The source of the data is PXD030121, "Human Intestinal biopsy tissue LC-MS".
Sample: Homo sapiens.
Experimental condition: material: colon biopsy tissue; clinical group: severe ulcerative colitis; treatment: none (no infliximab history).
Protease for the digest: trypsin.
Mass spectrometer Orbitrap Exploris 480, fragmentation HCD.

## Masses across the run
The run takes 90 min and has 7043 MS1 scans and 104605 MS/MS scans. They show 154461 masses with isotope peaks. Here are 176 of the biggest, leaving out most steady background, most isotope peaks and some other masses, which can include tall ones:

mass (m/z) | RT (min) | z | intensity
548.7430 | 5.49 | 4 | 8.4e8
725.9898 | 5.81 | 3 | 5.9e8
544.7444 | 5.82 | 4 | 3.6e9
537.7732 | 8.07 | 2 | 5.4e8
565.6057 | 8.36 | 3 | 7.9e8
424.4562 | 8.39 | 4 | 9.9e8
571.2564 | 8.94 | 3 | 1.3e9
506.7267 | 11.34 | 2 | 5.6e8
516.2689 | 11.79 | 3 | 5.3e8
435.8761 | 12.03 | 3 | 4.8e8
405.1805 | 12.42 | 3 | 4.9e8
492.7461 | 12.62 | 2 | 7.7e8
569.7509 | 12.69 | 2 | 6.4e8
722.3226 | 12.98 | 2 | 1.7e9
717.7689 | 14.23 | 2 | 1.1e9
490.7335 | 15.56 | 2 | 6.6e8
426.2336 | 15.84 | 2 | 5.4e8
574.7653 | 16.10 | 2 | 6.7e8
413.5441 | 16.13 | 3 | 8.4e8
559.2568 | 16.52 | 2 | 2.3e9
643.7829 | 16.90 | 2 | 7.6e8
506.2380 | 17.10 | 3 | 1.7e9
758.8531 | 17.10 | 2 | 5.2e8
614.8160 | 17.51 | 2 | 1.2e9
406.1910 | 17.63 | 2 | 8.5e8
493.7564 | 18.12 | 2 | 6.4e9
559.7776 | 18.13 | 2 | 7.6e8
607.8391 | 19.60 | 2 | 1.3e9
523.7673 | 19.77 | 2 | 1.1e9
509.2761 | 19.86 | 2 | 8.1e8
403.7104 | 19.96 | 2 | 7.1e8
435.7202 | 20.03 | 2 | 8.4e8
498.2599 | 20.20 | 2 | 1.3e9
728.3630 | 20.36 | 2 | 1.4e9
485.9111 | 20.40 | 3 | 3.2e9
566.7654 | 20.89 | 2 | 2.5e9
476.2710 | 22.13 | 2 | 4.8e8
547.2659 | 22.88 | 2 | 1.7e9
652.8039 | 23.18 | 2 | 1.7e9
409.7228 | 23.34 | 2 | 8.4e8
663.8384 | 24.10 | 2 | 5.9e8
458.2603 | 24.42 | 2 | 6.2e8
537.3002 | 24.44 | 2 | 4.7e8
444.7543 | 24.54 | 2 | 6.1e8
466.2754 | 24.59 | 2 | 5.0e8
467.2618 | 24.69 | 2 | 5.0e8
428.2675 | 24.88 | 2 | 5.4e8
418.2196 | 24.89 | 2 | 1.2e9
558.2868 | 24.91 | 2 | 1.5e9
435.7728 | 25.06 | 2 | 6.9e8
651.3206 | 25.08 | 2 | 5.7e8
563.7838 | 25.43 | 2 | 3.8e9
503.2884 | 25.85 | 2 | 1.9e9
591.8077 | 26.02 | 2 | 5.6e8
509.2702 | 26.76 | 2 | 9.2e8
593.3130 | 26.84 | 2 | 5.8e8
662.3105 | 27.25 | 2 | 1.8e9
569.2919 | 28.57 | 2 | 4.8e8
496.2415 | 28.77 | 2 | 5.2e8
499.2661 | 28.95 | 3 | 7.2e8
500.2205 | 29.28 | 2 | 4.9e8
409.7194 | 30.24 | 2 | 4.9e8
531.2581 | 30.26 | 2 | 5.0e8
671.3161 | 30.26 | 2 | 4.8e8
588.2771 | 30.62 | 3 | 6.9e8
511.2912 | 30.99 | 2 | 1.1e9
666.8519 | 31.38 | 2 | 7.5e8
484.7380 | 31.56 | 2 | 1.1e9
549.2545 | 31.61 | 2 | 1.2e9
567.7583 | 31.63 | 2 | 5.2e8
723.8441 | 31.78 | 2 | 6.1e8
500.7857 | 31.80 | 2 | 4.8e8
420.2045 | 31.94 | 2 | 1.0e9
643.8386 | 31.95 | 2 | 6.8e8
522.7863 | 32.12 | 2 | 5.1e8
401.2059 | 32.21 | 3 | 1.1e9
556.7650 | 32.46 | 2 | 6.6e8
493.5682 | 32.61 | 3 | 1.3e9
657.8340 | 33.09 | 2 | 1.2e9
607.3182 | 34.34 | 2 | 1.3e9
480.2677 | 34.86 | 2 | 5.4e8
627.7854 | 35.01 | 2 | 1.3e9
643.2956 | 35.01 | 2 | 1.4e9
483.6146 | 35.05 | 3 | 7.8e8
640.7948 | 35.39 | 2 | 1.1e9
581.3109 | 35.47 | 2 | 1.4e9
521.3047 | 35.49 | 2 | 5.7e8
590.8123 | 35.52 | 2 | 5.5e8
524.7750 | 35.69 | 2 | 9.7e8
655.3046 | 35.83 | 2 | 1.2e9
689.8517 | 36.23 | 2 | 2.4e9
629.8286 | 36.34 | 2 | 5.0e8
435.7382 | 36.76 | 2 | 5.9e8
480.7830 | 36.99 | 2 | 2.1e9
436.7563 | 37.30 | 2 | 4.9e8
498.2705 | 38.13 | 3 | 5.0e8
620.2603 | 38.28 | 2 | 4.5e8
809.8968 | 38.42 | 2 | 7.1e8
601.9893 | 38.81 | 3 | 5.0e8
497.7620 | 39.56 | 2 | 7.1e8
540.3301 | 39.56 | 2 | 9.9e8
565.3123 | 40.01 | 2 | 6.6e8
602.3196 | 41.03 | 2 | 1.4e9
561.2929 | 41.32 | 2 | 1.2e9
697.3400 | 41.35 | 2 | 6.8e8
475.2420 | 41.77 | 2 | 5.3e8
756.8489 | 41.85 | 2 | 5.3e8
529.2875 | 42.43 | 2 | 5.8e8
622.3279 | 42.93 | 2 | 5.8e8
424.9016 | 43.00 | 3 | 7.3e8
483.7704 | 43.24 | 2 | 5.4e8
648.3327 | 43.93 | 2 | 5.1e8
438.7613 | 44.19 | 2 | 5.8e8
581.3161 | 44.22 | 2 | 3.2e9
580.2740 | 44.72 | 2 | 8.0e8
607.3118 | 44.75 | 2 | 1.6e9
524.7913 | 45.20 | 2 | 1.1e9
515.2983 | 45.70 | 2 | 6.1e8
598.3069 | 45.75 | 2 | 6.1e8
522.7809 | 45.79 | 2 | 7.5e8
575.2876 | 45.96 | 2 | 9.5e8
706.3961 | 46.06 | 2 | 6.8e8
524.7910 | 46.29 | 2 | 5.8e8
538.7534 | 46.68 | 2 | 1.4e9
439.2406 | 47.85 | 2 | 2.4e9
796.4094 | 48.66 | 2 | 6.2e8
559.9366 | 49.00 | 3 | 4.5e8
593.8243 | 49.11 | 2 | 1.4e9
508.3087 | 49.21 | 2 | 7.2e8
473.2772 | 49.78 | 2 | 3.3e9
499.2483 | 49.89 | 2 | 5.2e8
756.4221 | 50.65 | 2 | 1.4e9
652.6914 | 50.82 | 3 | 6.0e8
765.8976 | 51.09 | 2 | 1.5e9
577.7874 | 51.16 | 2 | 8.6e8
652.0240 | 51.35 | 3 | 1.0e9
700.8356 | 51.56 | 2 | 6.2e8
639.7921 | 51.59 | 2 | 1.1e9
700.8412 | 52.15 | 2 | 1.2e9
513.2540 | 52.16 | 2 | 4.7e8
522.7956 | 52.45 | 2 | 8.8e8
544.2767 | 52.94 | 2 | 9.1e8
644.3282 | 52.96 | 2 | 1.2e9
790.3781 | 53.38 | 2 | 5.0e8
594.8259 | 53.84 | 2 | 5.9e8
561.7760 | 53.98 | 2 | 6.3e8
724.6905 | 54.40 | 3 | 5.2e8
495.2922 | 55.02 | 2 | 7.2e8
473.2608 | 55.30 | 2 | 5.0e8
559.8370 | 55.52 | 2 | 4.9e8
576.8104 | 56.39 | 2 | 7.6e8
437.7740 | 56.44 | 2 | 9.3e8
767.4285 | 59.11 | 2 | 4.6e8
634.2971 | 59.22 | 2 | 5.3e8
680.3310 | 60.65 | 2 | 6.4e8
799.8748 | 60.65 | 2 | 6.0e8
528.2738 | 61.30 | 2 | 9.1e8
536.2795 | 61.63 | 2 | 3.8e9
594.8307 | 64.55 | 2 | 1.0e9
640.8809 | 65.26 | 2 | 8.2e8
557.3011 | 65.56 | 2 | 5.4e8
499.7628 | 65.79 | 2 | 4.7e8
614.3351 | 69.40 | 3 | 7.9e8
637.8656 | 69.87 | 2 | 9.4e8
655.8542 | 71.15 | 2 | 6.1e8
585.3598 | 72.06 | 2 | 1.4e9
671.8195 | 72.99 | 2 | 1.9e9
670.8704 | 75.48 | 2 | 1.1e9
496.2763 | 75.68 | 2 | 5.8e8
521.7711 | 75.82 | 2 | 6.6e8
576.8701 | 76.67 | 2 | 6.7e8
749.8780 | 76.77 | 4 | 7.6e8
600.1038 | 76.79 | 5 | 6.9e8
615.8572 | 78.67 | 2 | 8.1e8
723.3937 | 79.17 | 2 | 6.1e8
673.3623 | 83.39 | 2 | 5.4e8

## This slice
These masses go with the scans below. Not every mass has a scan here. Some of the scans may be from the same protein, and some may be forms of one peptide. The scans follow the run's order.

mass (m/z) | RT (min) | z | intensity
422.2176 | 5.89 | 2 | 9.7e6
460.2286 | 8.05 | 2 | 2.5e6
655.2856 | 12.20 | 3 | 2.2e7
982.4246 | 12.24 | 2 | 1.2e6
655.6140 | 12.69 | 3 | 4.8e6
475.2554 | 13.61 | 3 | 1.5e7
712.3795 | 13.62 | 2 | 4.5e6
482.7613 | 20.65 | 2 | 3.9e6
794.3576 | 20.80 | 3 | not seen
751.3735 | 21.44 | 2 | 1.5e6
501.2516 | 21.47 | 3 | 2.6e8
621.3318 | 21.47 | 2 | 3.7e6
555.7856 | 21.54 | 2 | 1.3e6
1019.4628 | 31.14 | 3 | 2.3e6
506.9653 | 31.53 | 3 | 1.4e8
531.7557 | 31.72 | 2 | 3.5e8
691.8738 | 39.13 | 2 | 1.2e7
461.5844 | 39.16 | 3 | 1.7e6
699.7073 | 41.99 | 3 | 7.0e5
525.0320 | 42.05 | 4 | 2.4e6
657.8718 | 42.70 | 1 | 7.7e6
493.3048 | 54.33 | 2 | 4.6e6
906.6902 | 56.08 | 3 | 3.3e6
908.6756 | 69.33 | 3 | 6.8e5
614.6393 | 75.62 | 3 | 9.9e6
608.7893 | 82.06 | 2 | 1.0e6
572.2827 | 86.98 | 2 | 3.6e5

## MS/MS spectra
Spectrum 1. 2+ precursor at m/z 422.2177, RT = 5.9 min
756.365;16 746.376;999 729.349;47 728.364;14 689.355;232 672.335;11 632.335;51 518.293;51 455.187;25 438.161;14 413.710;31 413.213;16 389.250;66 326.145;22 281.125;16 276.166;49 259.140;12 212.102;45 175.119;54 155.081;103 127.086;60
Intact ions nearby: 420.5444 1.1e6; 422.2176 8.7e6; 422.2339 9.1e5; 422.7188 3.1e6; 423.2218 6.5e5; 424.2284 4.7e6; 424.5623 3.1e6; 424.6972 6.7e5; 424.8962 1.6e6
Fragment ions: 127.086 = a2; 155.081 = b2; 175.119 = y1; 212.102 = b3; 259.140 = y2-NH3; 276.166 = y2; 326.145 = b4; 389.250 = y3; 413.213 = precursor-H2O^2; 438.161 = b5-NH3; 455.187 = b5; 518.293 = y4; 632.335 = y5; 672.335 = y6-NH3; 689.355 = y6; 728.364 = y7-H2O; 729.349 = y7-NH3; 746.376 = y7
Peptide call: PGGNEITR
Match confidence: secure
Source protein: Fibrinogen alpha chain (FGA, P02671)

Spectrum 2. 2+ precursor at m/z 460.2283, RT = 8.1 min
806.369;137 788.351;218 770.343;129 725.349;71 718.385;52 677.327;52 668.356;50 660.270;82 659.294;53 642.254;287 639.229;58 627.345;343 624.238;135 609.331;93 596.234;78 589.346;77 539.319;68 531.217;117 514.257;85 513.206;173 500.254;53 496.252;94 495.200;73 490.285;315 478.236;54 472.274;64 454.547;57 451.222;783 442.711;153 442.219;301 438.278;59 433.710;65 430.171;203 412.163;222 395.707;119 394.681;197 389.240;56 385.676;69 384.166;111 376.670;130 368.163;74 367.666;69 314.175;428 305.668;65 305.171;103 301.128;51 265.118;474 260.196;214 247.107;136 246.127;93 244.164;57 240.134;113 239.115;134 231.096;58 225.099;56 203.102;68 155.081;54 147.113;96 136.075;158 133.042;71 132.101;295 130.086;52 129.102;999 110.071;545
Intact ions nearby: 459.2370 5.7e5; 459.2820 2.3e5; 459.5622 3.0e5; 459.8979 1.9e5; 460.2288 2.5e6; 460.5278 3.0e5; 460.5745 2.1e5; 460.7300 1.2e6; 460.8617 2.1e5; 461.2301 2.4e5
Fragment ions: 110.071 = imm H; 132.101 = y1; 136.075 = imm Y; 203.102 = TE-CO internal; 231.096 = TE internal; 239.115 = HT internal; 260.196 = y2; 265.118 = a2; 301.128 = YH internal; 305.171 = y5-H2O^2; 314.175 = y5^2; 385.676 = b6-H2O^2; 389.240 = y3; 394.681 = b6^2; 395.707 = y6^2; 412.163 = b3-H2O; 430.171 = b3; 451.222 = precursor-H2O^2; 472.274 = y4-H2O; 490.285 = y4; 496.252 = HTEK internal; 513.206 = b4-H2O; 531.217 = b4; 609.331 = y5-H2O; 627.345 = y5; 642.254 = b5-H2O; 770.343 = b6-H2O; 788.351 = b6
Peptide call: EYHTEKL
Match confidence: secure
Source protein: Fibrinogen alpha chain (FGA, P02671)

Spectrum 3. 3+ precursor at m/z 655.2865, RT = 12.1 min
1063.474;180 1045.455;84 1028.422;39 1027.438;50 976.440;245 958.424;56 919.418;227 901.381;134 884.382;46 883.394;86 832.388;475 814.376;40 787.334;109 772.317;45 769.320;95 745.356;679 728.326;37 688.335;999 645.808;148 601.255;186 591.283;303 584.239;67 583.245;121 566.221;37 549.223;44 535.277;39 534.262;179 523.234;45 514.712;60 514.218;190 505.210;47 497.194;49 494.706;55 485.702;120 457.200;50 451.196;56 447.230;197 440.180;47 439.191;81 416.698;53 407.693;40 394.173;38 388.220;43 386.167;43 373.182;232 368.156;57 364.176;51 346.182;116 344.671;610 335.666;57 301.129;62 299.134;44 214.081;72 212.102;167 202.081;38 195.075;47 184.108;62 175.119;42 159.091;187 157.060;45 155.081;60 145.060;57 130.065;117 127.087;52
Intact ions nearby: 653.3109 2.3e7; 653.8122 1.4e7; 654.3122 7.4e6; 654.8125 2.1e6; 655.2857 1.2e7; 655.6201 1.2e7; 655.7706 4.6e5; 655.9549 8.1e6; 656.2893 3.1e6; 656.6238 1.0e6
Fragment ions: 127.087 = GP-CO internal; 145.060 = GS internal; 155.081 = GP internal; 159.091 = imm W; 175.119 = y1; 184.108 = a2; 195.075 = b2-NH3; 202.081 = NS internal; 212.102 = b2; 299.134 = b3; 301.129 = WN internal; 335.666 = y7-H2O^2; 344.671 = y7^2; 346.182 = y3; 364.176 = y8-H2O^2; 368.156 = b4-H2O; 373.182 = y8^2; 386.167 = b4; 407.693 = y9-H2O^2; 416.698 = y9^2; 439.191 = b5-H2O; 440.180 = b5-NH3; 447.230 = y4; 457.200 = b5; 497.194 = b6-NH3; 523.234 = y12-H2O^2; 534.262 = y5; 583.245 = b7-H2O; 591.283 = y6; 601.255 = b7; 688.335 = y7; 728.326 = y8-NH3; 745.356 = y8; 769.320 = b8-H2O; 787.334 = b8; 814.376 = y9-H2O; 832.388 = y9; 901.381 = b9; 919.418 = y10; 958.424 = y11-H2O; 976.440 = y11; 1045.455 = y12-H2O; 1063.474 = y12
Peptide call: NPSSAGSWNSGSSGPGSTGNR
Match confidence: secure
Source protein: Fibrinogen alpha chain (FGA, P02671)

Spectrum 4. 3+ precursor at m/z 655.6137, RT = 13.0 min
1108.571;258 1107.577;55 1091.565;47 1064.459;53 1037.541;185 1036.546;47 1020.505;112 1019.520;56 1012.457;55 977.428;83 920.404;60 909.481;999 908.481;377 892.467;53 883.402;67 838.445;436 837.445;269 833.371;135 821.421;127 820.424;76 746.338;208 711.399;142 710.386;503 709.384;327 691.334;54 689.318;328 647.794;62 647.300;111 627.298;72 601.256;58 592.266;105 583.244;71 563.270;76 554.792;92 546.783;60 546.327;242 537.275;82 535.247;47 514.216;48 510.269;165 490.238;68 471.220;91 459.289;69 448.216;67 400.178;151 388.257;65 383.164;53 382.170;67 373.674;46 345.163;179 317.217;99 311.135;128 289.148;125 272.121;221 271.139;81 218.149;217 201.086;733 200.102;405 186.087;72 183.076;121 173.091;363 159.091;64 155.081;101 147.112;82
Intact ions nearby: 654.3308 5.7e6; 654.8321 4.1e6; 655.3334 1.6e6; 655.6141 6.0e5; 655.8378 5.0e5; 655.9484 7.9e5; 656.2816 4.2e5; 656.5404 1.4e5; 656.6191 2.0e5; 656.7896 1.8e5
Against scan 3, this peptide measures about 0.98 Da heavier. Shared peaks include scan 3's b7. Moved by the same mass, divided by the ion's charge: that scan's y4 to 448.216, y5 to 535.247, y6 to 592.266, y7 to 689.318, y7^2 to 345.163.
Fragment ions: 159.091 = imm W; 271.139 = a3; 345.163 = y7^2; 373.674 = y8^2; 448.216 = y4; 535.247 = y5; 583.244 = b7-H2O; 592.266 = y6; 601.256 = b7; 689.318 = y7; 746.338 = y8; 833.371 = y9; 920.404 = y10; 977.428 = y11; 1064.459 = y12
Peptide call: NPSSAGSWNSGSSGPGSTGN[Deamidated]R
Match confidence: probable
Source protein: Fibrinogen alpha chain (FGA, P02671)

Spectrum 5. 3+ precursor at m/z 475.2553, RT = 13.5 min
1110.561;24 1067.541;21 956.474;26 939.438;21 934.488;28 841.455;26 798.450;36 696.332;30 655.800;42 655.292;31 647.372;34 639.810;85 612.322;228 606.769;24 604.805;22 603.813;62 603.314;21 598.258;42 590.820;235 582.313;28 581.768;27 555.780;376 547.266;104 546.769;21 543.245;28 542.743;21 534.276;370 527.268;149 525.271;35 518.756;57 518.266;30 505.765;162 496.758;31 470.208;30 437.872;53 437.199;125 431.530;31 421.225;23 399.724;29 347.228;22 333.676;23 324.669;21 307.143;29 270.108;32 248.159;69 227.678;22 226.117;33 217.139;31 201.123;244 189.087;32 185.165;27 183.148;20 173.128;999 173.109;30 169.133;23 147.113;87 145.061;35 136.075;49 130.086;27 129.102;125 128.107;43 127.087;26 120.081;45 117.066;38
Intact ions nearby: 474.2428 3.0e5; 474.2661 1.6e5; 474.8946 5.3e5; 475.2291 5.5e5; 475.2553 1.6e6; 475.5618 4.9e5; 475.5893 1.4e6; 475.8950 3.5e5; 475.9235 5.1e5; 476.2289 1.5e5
Fragment ions: 129.102 = y1-H2O; 130.086 = y1-NH3; 147.113 = y1; 173.128 = a2; 201.123 = b2; 248.159 = y2; 270.108 = GPD internal; 347.228 = y3; 421.225 = y7^2; 518.266 = y9-H2O^2; 518.756 = y9-NH3^2; 527.268 = y9^2; 546.769 = y10-H2O^2; 547.266 = y10-NH3^2; 555.780 = y10^2; 603.314 = y11-H2O^2; 603.813 = y11-NH3^2; 612.322 = y11^2; 647.372 = y5; 841.455 = y7; 956.474 = y8; 1110.561 = y10
Peptide call: TVIGPDGHK[Carbamyl]EVTK
Match confidence: probable
Source protein: Fibrinogen alpha chain (FGA, P02671)

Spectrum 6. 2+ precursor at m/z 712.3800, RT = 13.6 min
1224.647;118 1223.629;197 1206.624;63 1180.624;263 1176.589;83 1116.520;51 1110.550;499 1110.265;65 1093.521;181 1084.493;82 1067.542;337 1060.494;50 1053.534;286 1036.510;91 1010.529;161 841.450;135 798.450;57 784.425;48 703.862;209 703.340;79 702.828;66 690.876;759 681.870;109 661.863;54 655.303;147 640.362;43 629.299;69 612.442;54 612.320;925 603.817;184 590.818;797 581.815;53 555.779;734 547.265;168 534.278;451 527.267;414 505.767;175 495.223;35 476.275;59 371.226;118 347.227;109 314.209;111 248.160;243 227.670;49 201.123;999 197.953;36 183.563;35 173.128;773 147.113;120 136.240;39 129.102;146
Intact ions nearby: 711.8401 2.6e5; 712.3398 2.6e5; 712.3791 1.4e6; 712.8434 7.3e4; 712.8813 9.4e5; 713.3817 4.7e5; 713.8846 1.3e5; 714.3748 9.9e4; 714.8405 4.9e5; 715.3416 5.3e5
Same neutral mass as scan 5, in a different charge state and at about the same time. Recurring here: scan 5's y1, y2, y3, y7, y9^2, y10, y10^2 and y11^2.
Fragment ions: 129.102 = y1-H2O; 147.113 = y1; 173.128 = a2; 201.123 = b2; 248.160 = y2; 314.209 = b3; 347.227 = y3; 371.226 = b4; 476.275 = y4; 527.267 = y9^2; 547.265 = y10-NH3^2; 555.779 = y10^2; 603.817 = y11-NH3^2; 612.320 = y11^2; 661.863 = y12^2; 703.862 = precursor-NH3^2; 784.425 = y6; 841.450 = y7; 1036.510 = y9-NH3; 1053.534 = y9; 1060.494 = b10-NH3; 1093.521 = y10-NH3; 1110.550 = y10; 1176.589 = b11; 1206.624 = y11-NH3; 1223.629 = y11
Peptide call: TVIGPDGHK[Carbamyl]EVTK
Match confidence: probable
Source protein: Fibrinogen alpha chain (FGA, P02671)

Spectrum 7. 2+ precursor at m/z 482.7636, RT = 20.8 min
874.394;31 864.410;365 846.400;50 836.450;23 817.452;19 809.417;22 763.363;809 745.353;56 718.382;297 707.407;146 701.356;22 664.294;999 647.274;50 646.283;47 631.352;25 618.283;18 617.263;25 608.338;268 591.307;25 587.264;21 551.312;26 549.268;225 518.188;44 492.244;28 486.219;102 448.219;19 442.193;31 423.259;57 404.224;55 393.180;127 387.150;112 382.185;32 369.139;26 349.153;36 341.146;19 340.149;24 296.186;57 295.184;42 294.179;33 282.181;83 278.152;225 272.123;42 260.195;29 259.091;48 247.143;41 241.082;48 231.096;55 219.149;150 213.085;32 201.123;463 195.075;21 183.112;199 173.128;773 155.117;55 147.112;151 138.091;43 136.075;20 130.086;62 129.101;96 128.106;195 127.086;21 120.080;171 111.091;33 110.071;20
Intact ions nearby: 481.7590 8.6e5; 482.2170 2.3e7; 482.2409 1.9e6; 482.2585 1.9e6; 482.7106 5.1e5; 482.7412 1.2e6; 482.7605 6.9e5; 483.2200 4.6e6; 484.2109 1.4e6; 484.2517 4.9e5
Fragment ions: 120.080 = imm F; 219.149 = a2; 247.143 = b2; 404.224 = y4; 448.219 = b4; 631.352 = y6; 701.356 = y7-NH3; 718.382 = y7; 817.452 = y8
Peptide call: FVSNLATGR
Match confidence: favoured
Source protein: Cell adhesion molecule CEACAM5 (CEACAM5, P06731), if the peptide is right

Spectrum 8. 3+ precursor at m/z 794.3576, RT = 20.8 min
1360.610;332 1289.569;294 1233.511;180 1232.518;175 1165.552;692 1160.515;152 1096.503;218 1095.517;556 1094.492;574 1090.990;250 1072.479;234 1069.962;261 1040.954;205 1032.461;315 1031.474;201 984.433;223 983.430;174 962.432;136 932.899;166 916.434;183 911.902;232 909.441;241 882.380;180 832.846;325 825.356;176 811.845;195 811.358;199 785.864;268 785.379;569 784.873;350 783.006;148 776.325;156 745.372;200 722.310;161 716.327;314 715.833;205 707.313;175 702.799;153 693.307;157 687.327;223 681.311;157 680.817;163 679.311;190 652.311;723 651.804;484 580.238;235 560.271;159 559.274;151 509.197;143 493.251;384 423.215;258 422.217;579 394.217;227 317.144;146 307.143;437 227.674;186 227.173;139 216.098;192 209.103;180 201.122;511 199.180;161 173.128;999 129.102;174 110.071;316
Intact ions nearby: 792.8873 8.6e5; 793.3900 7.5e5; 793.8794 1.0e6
Fragment ions: no ion series assigned
Peptide call: no reliable match

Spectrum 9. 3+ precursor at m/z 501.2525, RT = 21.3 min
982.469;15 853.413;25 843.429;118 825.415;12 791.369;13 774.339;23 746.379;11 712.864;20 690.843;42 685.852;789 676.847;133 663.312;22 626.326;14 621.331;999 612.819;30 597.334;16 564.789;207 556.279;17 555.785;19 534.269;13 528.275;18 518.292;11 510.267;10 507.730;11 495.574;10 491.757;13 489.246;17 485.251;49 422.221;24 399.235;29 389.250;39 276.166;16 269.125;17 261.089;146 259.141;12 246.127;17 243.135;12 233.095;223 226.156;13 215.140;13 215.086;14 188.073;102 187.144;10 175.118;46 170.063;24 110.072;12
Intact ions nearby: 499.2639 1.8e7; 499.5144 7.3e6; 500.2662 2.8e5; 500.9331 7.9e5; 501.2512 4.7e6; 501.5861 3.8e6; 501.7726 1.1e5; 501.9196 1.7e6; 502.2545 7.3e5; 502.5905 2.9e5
Compared with scan 1, this peptide measures about 658.31 Da heavier. Shared peaks include scan 1's y1, y2, y3, y4 and y7.
Fragment ions: 175.118 = y1; 187.144 = IT-CO internal; 215.140 = IT internal; 233.095 = a2; 243.135 = EL internal; 259.141 = y2-NH3; 261.089 = b2; 276.166 = y2; 389.250 = y3; 399.235 = LER internal; 422.221 = y8^2; 491.757 = y9-NH3^2; 495.574 = precursor-NH3^3; 518.292 = y4; 528.275 = ELER internal; 555.785 = y10-H2O^2; 556.279 = y10-NH3^2; 564.789 = y10^2; 612.819 = y11-NH3^2; 621.331 = y11^2; 676.847 = y12-H2O^2; 685.852 = y12^2; 746.379 = y7; 825.415 = y8-H2O; 843.429 = y8
Peptide call: MELERPGGNEITR
Match confidence: secure
Source protein: Fibrinogen alpha chain (FGA, P02671)

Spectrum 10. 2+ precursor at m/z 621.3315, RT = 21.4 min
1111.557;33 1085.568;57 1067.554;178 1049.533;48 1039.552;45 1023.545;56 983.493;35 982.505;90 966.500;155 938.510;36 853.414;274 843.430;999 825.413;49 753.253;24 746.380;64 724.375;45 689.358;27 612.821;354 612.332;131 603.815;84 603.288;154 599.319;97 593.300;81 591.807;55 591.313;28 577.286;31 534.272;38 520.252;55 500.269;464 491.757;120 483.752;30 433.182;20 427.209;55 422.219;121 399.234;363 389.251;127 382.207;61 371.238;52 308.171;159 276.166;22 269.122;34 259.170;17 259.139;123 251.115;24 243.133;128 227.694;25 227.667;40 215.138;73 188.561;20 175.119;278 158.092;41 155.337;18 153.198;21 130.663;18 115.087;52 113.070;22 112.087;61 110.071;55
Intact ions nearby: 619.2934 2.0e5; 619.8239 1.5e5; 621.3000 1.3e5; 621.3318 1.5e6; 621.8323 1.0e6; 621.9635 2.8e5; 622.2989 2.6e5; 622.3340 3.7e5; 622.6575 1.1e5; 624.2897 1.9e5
Relative to scan 9, this peptide measures about 260.09 Da lighter. The two peak together, so the shorter may have broken off the longer in the ion source. The peaks in common include scan 9's y1, y2, y3, y7, y8 and y8^2.
Fragment ions: 112.087 = imm R-NH3; 158.092 = y1-NH3; 175.119 = y1; 215.138 = a2; 243.133 = b2; 259.139 = y2-NH3; 276.166 = y2; 371.238 = a3; 382.207 = b3-NH3; 389.251 = y3; 399.234 = b3; 422.219 = y8^2; 427.209 = b8^2; 483.752 = b9^2; 491.757 = y9-NH3^2; 500.269 = y9^2; 534.272 = b10^2; 593.300 = b6-NH3; 612.332 = precursor-H2O^2; 612.821 = precursor-NH3^2; 689.358 = y6; 724.375 = b7; 746.380 = y7; 825.413 = y8-H2O; 843.430 = y8; 853.414 = b8; 966.500 = b9; 982.505 = y9-NH3; 1039.552 = a10; 1049.533 = b10-H2O; 1067.554 = b10; 1111.557 = y10-NH3
Peptide call: LERPGGNEITR
Match confidence: secure
Source protein: Fibrinogen alpha chain (FGA, P02671)

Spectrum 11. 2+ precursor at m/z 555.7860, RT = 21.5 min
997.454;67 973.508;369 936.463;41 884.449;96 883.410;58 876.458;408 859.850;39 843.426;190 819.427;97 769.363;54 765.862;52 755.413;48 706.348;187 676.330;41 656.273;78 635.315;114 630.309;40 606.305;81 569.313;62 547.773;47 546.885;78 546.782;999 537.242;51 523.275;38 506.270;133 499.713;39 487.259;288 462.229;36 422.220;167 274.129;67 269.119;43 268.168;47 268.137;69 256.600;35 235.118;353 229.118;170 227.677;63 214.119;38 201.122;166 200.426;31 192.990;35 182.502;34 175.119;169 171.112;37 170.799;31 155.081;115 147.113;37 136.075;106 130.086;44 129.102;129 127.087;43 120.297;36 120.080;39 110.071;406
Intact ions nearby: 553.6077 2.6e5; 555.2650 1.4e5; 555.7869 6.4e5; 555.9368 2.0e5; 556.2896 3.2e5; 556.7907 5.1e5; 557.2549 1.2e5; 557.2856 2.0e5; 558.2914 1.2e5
Fragment ions: 110.071 = imm H; 120.080 = imm F; 127.087 = PG-CO internal; 155.081 = PG internal; 171.112 = GI internal; 175.119 = y1; 235.118 = b2; 274.129 = b3-H2O; 487.259 = y9^2; 506.270 = y4; 546.782 = precursor-H2O^2; 635.315 = y5; 706.348 = y6; 819.427 = y7; 876.458 = y8; 936.463 = b9; 973.508 = y9
Peptide call: HPGIAEFPSR
Match confidence: secure
Source protein: Fibrinogen alpha chain (FGA, P02671)

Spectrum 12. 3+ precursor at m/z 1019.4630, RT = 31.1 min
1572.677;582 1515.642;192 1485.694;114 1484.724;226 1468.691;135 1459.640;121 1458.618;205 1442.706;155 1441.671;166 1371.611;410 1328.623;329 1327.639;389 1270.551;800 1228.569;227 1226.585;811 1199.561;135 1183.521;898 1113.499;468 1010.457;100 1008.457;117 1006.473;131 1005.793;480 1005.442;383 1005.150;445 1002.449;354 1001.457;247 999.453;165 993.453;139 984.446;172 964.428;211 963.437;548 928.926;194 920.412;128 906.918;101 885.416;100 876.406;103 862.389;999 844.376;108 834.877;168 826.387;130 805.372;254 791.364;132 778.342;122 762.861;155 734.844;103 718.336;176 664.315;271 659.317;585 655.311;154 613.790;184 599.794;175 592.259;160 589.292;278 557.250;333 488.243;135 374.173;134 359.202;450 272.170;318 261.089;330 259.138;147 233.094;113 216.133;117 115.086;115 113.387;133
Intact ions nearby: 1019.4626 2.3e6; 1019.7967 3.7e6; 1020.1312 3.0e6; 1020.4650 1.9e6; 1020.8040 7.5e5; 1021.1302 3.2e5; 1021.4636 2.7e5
Fragment ions: 233.094 = a2; 259.138 = TR[Deamidated] internal; 261.089 = b2; 272.170 = y2; 359.202 = y3; 374.173 = b3; 488.243 = y4; 557.250 = b10^2; 589.292 = y5; 592.259 = y11^2; 613.790 = b11^2; 655.311 = b12-H2O^2; 659.317 = b5; 664.315 = b12^2; 718.336 = y6; 762.861 = b14-NH3^2; 778.342 = y16-NH3^2; 791.364 = b15-NH3^2; 805.372 = y7; 834.877 = b16-NH3^2; 844.376 = y8-H2O; 862.389 = y8; 885.416 = b17-NH3^2; 906.918 = y18-H2O^2; 928.926 = b18-NH3^2; 963.437 = y9; 984.446 = b9; 1002.449 = y10-H2O; 1010.457 = b19-NH3^2; 1113.499 = b10; 1183.521 = y11; 1199.561 = y24^2; 1226.585 = b11; 1270.551 = y12; 1327.639 = b12; 1371.611 = y13; 1458.618 = y14; 1484.724 = b13; 1515.642 = y15; 1572.677 = y16
Peptide call: MELERPGGNEITR[Deamidated]GGSTSYGTGSETESPR
Match confidence: secure
Source protein: Fibrinogen alpha chain (FGA, P02671)

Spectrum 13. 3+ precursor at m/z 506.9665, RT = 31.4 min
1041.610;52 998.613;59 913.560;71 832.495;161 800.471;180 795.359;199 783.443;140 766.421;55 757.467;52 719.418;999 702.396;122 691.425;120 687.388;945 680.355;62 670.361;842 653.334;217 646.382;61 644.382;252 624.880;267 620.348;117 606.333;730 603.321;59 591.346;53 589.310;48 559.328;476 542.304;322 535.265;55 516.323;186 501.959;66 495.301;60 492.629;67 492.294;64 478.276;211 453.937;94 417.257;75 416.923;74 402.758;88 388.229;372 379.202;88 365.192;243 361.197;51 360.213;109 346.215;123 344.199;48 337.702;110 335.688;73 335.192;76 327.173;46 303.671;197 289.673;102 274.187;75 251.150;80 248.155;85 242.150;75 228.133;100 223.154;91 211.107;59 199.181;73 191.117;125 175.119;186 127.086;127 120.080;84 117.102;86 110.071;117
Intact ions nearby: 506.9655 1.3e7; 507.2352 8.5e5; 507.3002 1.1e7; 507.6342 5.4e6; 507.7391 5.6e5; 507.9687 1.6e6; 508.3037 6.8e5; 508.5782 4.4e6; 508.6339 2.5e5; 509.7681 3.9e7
Fragment ions: 110.071 = imm H; 175.119 = y1; 211.107 = b2-NH3; 223.154 = HI-CO internal; 228.133 = b2; 242.150 = IQ internal; 251.150 = HI internal; 274.187 = y2; 303.671 = b5^2; 335.688 = y5-NH3^2; 344.199 = y5^2; 360.213 = b6^2; 365.192 = b3; 388.229 = y3; 478.276 = b4; 492.294 = HIQL internal; 542.304 = y4-NH3; 559.328 = y4; 589.310 = b5-NH3; 606.333 = b5; 646.382 = y10^2; 670.361 = y5-NH3; 687.388 = y5; 691.425 = a6; 702.396 = b6-NH3; 719.418 = b6; 783.443 = y6-NH3; 800.471 = y6; 832.495 = b7; 913.560 = y7; 1041.610 = y8
Peptide call: VQHIQLLQK[Carbamyl]NVR
Match confidence: probable
Source protein: Fibrinogen alpha chain (FGA, P02671)

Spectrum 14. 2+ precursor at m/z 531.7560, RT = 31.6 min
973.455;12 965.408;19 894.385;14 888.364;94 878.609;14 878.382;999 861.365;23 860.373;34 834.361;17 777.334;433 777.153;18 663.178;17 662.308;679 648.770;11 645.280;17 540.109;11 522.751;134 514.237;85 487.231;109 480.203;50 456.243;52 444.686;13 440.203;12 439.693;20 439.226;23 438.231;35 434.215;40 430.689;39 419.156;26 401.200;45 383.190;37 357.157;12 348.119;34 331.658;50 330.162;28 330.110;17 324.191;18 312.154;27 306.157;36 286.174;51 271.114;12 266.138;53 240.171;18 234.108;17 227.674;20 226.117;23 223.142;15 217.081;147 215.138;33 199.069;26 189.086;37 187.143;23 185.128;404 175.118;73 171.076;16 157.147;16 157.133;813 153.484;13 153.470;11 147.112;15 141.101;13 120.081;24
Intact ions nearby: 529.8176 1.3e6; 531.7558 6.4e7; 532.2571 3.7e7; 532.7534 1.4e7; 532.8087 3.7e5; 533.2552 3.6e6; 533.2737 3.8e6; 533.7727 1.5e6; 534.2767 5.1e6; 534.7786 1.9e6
Fragment ions: 157.133 = a2; 175.118 = y1; 185.128 = b2; 187.143 = LT-CO internal; 189.086 = TD-CO internal; 199.069 = TD-H2O internal; 215.138 = LT internal; 217.081 = TD internal; 226.117 = PQ internal; 266.138 = y4^2; 286.174 = b3; 306.157 = y2; 312.154 = LTD-H2O internal; 330.110 = TDM-H2O internal; 330.162 = LTD internal; 331.658 = y5^2; 348.119 = TDM internal; 357.157 = MPQ internal; 383.190 = b4-H2O; 401.200 = b4; 430.689 = y7-H2O^2; 434.215 = y3; 439.693 = y7^2; 487.231 = y8-H2O^2; 522.751 = precursor-H2O^2; 645.280 = y5-NH3; 662.308 = y5; 777.334 = y6; 860.373 = y7-H2O; 878.382 = y7; 973.455 = y8-H2O
Peptide call: ALTDMPQMR
Match confidence: secure
Source protein: Fibrinogen alpha chain (FGA, P02671)

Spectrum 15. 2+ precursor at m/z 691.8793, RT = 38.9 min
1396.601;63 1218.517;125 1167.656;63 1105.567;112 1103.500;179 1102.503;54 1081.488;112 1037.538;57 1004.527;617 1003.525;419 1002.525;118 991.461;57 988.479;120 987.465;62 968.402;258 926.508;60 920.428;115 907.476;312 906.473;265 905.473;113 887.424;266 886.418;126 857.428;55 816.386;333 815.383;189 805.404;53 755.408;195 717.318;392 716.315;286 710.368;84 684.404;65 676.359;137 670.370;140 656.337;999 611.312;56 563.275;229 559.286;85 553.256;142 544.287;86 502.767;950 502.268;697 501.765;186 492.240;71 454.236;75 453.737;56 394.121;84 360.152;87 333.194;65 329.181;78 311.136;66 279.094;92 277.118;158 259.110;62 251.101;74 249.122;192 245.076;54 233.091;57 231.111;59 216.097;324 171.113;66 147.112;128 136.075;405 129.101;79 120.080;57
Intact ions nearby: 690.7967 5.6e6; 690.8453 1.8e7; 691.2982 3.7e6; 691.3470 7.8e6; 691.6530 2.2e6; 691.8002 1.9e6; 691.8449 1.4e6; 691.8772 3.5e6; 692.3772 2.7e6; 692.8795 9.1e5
Fragment ions: 129.101 = y1-H2O; 147.112 = y1; 216.097 = b2; 329.181 = b3; 333.194 = y2; 559.286 = y4; 611.312 = b5-NH3; 656.337 = y5; 755.408 = y6; 926.508 = y7; 1037.538 = y8-NH3; 1167.656 = y9
Peptide call: SQLQK[Carbamyl]VPPEWK
Match confidence: probable
Source protein: Fibrinogen alpha chain (FGA, P02671)

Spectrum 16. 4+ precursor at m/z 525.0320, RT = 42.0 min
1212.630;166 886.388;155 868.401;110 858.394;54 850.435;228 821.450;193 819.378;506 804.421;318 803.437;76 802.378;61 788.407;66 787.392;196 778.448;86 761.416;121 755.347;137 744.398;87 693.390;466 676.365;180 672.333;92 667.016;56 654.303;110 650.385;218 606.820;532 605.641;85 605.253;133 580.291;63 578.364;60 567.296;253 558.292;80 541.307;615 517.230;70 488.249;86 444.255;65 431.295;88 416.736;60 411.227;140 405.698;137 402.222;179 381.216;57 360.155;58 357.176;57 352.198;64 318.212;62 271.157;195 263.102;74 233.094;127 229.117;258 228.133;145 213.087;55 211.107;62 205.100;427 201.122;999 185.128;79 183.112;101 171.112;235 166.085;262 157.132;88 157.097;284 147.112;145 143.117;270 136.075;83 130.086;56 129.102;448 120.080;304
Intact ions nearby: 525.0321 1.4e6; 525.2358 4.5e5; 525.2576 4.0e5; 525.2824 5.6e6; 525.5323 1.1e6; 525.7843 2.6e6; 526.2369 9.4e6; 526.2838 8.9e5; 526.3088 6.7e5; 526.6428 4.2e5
Fragment ions: 120.080 = imm F; 136.075 = imm Y; 143.117 = a2; 171.112 = b2; 271.157 = y5^2; 360.155 = PDF internal; 416.736 = y7^2; 444.255 = y4; 488.249 = PDFK internal; 541.307 = y5; 558.292 = y10^2; 567.296 = y15^3; 606.820 = y11^2; 672.333 = PPADYK internal; 744.398 = y13^2; 850.435 = y15^2; 1212.630 = y11
Peptide call: VALNPDFKPPADYKPPATR
Match confidence: probable
Source protein: Splicing factor 1 (SF1, Q15637)

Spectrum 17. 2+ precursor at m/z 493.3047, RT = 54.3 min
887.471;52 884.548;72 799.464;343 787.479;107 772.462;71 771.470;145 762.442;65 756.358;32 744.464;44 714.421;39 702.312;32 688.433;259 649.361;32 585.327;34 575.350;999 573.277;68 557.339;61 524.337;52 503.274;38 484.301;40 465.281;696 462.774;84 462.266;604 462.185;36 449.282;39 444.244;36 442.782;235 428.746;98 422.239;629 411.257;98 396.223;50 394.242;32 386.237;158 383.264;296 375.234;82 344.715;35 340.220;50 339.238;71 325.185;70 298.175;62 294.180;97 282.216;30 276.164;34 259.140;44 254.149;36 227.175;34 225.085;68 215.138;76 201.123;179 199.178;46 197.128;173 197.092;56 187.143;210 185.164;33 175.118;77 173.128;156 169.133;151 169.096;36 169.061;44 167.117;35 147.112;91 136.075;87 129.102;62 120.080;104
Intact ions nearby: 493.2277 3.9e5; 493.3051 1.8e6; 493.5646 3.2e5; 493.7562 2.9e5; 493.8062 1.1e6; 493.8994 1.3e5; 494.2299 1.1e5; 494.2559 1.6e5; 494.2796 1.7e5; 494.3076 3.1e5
Fragment ions: 173.128 = LS-CO internal; 175.118 = y1; 187.143 = a2; 197.128 = b2-H2O; 199.178 = LL-CO internal; 201.123 = LS internal; 215.138 = b2; 227.175 = LL internal; 259.140 = y2-NH3; 276.164 = y2; 298.175 = b3; 344.715 = y6^2; 375.234 = y3; 383.264 = a4; 386.237 = y7^2; 411.257 = b4; 442.782 = y8^2; 462.266 = y4; 484.301 = precursor-H2O^2; 524.337 = b5; 557.339 = y5-H2O; 575.350 = y5; 688.433 = y6; 771.470 = y7; 884.548 = y8
Peptide call: TLT[Dehydrated]LLSVTR
Match confidence: probable
Source protein: Cell adhesion molecule CEACAM5 (CEACAM5, P06731) (or a close relative)

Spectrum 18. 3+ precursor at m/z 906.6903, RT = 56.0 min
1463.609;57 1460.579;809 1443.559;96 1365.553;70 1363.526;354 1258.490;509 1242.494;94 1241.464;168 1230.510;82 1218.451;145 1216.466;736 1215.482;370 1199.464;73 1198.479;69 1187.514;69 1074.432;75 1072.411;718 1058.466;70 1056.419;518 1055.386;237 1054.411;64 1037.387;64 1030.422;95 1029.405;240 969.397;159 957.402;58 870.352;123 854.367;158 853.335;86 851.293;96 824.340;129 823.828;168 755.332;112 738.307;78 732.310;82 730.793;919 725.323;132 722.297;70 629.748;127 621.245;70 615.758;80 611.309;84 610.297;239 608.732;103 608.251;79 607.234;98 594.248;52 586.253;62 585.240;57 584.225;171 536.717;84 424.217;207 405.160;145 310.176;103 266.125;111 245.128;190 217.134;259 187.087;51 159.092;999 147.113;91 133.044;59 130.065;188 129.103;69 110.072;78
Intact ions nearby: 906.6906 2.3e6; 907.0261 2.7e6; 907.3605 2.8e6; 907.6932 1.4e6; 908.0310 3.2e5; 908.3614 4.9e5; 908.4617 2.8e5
Fragment ions: 110.072 = imm H; 129.103 = y1-H2O; 133.044 = imm C(cam); 147.113 = y1; 159.092 = imm W; 217.134 = PF-CO internal; 245.128 = PF internal; 266.125 = b2; 310.176 = y2; 405.160 = PFC[Carbamidomethyl] internal; 424.217 = y3; 584.225 = b5; 608.732 = y9^2; 610.297 = y4; 629.748 = b10^2; 725.323 = y5; 730.793 = y11^2; 755.332 = b6; 823.828 = y12^2; 854.367 = y6; 870.352 = b7; 969.397 = y7; 1054.411 = b9-H2O; 1055.386 = b9-NH3; 1056.419 = y8; 1072.411 = b9; 1216.466 = y9; 1218.451 = y19-NH3^2; 1241.464 = b10-NH3; 1258.490 = b10; 1363.526 = y10; 1443.559 = y11-NH3; 1460.579 = y11
Peptide call: HQSAC[Carbamidomethyl]K[Carbamyl]DSDWPFC[Carbamidomethyl]SDEDWNYK
Match confidence: probable
Source protein: Fibrinogen alpha chain (FGA, P02671)

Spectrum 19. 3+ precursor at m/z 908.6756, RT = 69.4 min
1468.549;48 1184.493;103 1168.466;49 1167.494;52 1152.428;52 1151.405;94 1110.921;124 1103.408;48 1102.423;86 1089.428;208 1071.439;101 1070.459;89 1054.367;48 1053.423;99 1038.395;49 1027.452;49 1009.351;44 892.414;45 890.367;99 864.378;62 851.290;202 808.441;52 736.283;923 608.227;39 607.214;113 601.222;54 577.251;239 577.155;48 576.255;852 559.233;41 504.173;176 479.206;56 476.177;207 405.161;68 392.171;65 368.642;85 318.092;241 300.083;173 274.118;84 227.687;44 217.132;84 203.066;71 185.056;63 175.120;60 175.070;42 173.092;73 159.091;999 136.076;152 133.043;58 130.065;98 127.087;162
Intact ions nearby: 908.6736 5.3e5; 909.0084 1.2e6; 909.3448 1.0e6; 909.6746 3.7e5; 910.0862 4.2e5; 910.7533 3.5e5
Fragment ions: 133.043 = imm C(cam); 136.076 = imm Y; 159.091 = imm W; 175.070 = a2; 175.120 = y1; 185.056 = b2-H2O; 203.066 = b2; 300.083 = b3-H2O; 318.092 = b3; 368.642 = y6^2; 392.171 = y3; 405.161 = PFC[Carbamidomethyl] internal; 476.177 = a4; 479.206 = y4; 504.173 = b4; 559.233 = y5-NH3; 576.255 = y5; 601.222 = b5; 607.214 = PFC[Carbamidomethyl]SD internal; 736.283 = y6; 890.367 = y7-NH3; 1053.423 = y8-NH3; 1070.459 = y8; 1102.423 = y17-NH3^2; 1110.921 = y17^2; 1184.493 = y9; 1468.549 = y11-NH3
Peptide call: DSDWPFC[Carbamidomethyl]SDEDWNYK[Carbamyl]C[Carbamidomethyl]PSGC[Carbamidomethyl]R
Match confidence: probable
Source protein: Fibrinogen alpha chain (FGA, P02671)

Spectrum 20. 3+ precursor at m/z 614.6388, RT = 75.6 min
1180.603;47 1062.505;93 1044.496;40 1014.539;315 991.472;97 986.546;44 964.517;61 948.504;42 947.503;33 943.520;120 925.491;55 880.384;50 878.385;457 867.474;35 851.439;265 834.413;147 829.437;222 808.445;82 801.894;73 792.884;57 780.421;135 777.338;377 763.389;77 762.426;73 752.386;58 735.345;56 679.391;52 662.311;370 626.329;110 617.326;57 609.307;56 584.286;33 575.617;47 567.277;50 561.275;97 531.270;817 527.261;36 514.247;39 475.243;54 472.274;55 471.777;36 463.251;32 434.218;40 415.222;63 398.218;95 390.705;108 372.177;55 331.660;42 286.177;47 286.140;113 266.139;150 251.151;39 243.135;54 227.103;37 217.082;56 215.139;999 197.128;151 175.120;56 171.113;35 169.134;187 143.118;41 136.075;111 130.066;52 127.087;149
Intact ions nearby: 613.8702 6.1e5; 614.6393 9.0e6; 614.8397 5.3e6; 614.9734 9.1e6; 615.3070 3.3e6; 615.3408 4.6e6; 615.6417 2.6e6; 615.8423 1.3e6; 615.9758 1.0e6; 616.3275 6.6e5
Compared with scan 14, the neutral mass is about 779.40 Da heavier. Recurring here: scan 14's y1, y3, y4^2, y5, y5^2, y6 and y7. Shifted by that mass: scan 14's b2 to 964.517 (b8 here), b4 to 1180.603 (b10 here).
Fragment ions: 169.134 = a2; 175.120 = y1; 197.128 = b2; 215.139 = LT internal; 217.082 = TD internal; 227.103 = PE internal; 266.139 = y4^2; 286.177 = ALT internal; 331.660 = y5^2; 390.705 = b6^2; 434.218 = y3; 514.247 = y4-NH3; 531.270 = y4; 584.286 = PEWK[Carbamyl] internal; 609.307 = b5; 662.311 = y5; 777.338 = y6; 851.439 = b7; 878.385 = y7; 947.503 = b8-NH3; 964.517 = b8; 991.472 = y8; 1044.496 = y9-H2O; 1062.505 = y9; 1180.603 = b10
Peptide call: VPPEWK[Carbamyl]ALTDMPQMR
Match confidence: probable
Source protein: Fibrinogen alpha chain (FGA, P02671)

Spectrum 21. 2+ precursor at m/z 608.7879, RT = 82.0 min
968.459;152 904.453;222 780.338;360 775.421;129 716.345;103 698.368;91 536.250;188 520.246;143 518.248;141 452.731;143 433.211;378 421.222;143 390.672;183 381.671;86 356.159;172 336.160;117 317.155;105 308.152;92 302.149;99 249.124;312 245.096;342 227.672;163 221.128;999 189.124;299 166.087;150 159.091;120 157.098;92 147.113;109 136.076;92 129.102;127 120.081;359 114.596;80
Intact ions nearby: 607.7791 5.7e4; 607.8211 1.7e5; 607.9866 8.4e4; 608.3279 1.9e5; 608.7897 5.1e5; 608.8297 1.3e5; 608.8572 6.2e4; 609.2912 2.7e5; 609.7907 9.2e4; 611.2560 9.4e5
Fragment ions: 120.081 = imm F; 189.124 = y2; 221.128 = a2; 245.096 = PM[Oxidation] internal; 249.124 = b2; 302.149 = FPG internal; 336.160 = y3; 433.211 = y4; 520.246 = y5; 536.250 = PGFFS internal; 904.453 = y9-CH4SO; 968.459 = y9
Peptide call: TFPGFFSPM[Oxidation]LG
Match confidence: probable
Next best: TFPGFFSP[Oxidation]MLG [outside chance]
The fragments leave the site open.
Source protein: Fibrinogen alpha chain (FGA, P02671)

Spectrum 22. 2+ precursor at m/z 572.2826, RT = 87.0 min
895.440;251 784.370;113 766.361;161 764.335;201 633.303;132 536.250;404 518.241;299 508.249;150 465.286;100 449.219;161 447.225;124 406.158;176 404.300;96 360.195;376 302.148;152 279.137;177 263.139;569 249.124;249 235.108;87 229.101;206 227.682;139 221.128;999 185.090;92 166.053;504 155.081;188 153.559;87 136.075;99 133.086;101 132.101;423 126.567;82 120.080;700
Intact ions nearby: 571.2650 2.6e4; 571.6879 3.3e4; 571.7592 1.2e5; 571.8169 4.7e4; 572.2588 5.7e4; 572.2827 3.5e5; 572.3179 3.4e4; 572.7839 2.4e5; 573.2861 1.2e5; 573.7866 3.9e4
Relative to scan 21, this peptide measures about 73.01 Da lighter. The peaks in common include that scan's b2. Shifted by that mass: that scan's y4 to 360.195 (y3 here), y5 to 447.225 (y4 here), y9 to 895.440 (y8 here).
Fragment ions: 120.080 = imm F; 132.101 = y1; 155.081 = PG internal; 221.128 = a2; 229.101 = PM internal; 235.108 = FS internal; 249.124 = b2; 263.139 = y2; 302.148 = FPG internal; 360.195 = y3; 447.225 = y4; 449.219 = FPGF internal; 536.250 = PGFFS internal; 633.303 = PGFFSP internal; 766.361 = b7-H2O; 784.370 = b7; 895.440 = y8
Peptide call: TFPGFFSPML
Match confidence: secure
Source protein: Fibrinogen alpha chain (FGA, P02671)

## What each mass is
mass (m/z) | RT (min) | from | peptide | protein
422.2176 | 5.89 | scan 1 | PGGNEITR | FGA
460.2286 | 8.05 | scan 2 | EYHTEKL | FGA
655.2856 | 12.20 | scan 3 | NPSSAGSWNSGSSGPGSTGNR | FGA
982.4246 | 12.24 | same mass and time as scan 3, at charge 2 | NPSSAGSWNSGSSGPGSTGNR | FGA
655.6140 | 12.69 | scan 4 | NPSSAGSWNSGSSGPGSTGN[Deamidated]R | FGA
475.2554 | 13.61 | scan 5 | TVIGPDGHK[Carbamyl]EVTK | FGA
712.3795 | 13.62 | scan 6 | TVIGPDGHK[Carbamyl]EVTK | FGA
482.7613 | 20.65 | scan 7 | FVSNLATGR (uncertain) | CEACAM5, if the peptide is right
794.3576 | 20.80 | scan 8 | no label | -
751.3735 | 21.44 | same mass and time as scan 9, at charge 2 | MELERPGGNEITR | FGA
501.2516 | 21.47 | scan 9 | MELERPGGNEITR | FGA
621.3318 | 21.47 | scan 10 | LERPGGNEITR | FGA
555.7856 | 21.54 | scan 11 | HPGIAEFPSR | FGA
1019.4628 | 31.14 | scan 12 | MELERPGGNEITR[Deamidated]GGSTSYGTGSETESPR | FGA
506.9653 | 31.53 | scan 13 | VQHIQLLQK[Carbamyl]NVR | FGA
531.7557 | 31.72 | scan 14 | ALTDMPQMR | FGA
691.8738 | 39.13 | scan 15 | SQLQK[Carbamyl]VPPEWK | FGA
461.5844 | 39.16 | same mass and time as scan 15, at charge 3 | SQLQK[Carbamyl]VPPEWK | FGA
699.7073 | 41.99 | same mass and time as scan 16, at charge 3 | VALNPDFKPPADYKPPATR | SF1
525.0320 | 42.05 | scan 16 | VALNPDFKPPADYKPPATR | SF1
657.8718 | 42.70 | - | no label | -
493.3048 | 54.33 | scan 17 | TLT[Dehydrated]LLSVTR | CEACAM5 (or a close relative)
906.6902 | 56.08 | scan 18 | HQSAC[Carbamidomethyl]K[Carbamyl]DSDWPFC[Carbamidomethyl]SDEDWNYK | FGA
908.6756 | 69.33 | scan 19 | DSDWPFC[Carbamidomethyl]SDEDWNYK[Carbamyl]C[Carbamidomethyl]PSGC[Carbamidomethyl]R | FGA
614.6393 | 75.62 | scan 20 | VPPEWK[Carbamyl]ALTDMPQMR | FGA
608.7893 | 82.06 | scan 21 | TFPGFFSPM[Oxidation]LG (site uncertain) | FGA
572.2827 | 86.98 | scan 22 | TFPGFFSPML | FGA

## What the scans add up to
- Scans 1, 2, 3, 4, 5, 6, 9, 10, 11, 12, 13, 14, 15, 18, 19, 20, 21 and 22: 16 peptides of Fibrinogen alpha chain (FGA, P02671). These scans cover residues 43-69, 149-160, 239-308, 427-433, 468-480, 528-538 and 564-573 of its 866 residues.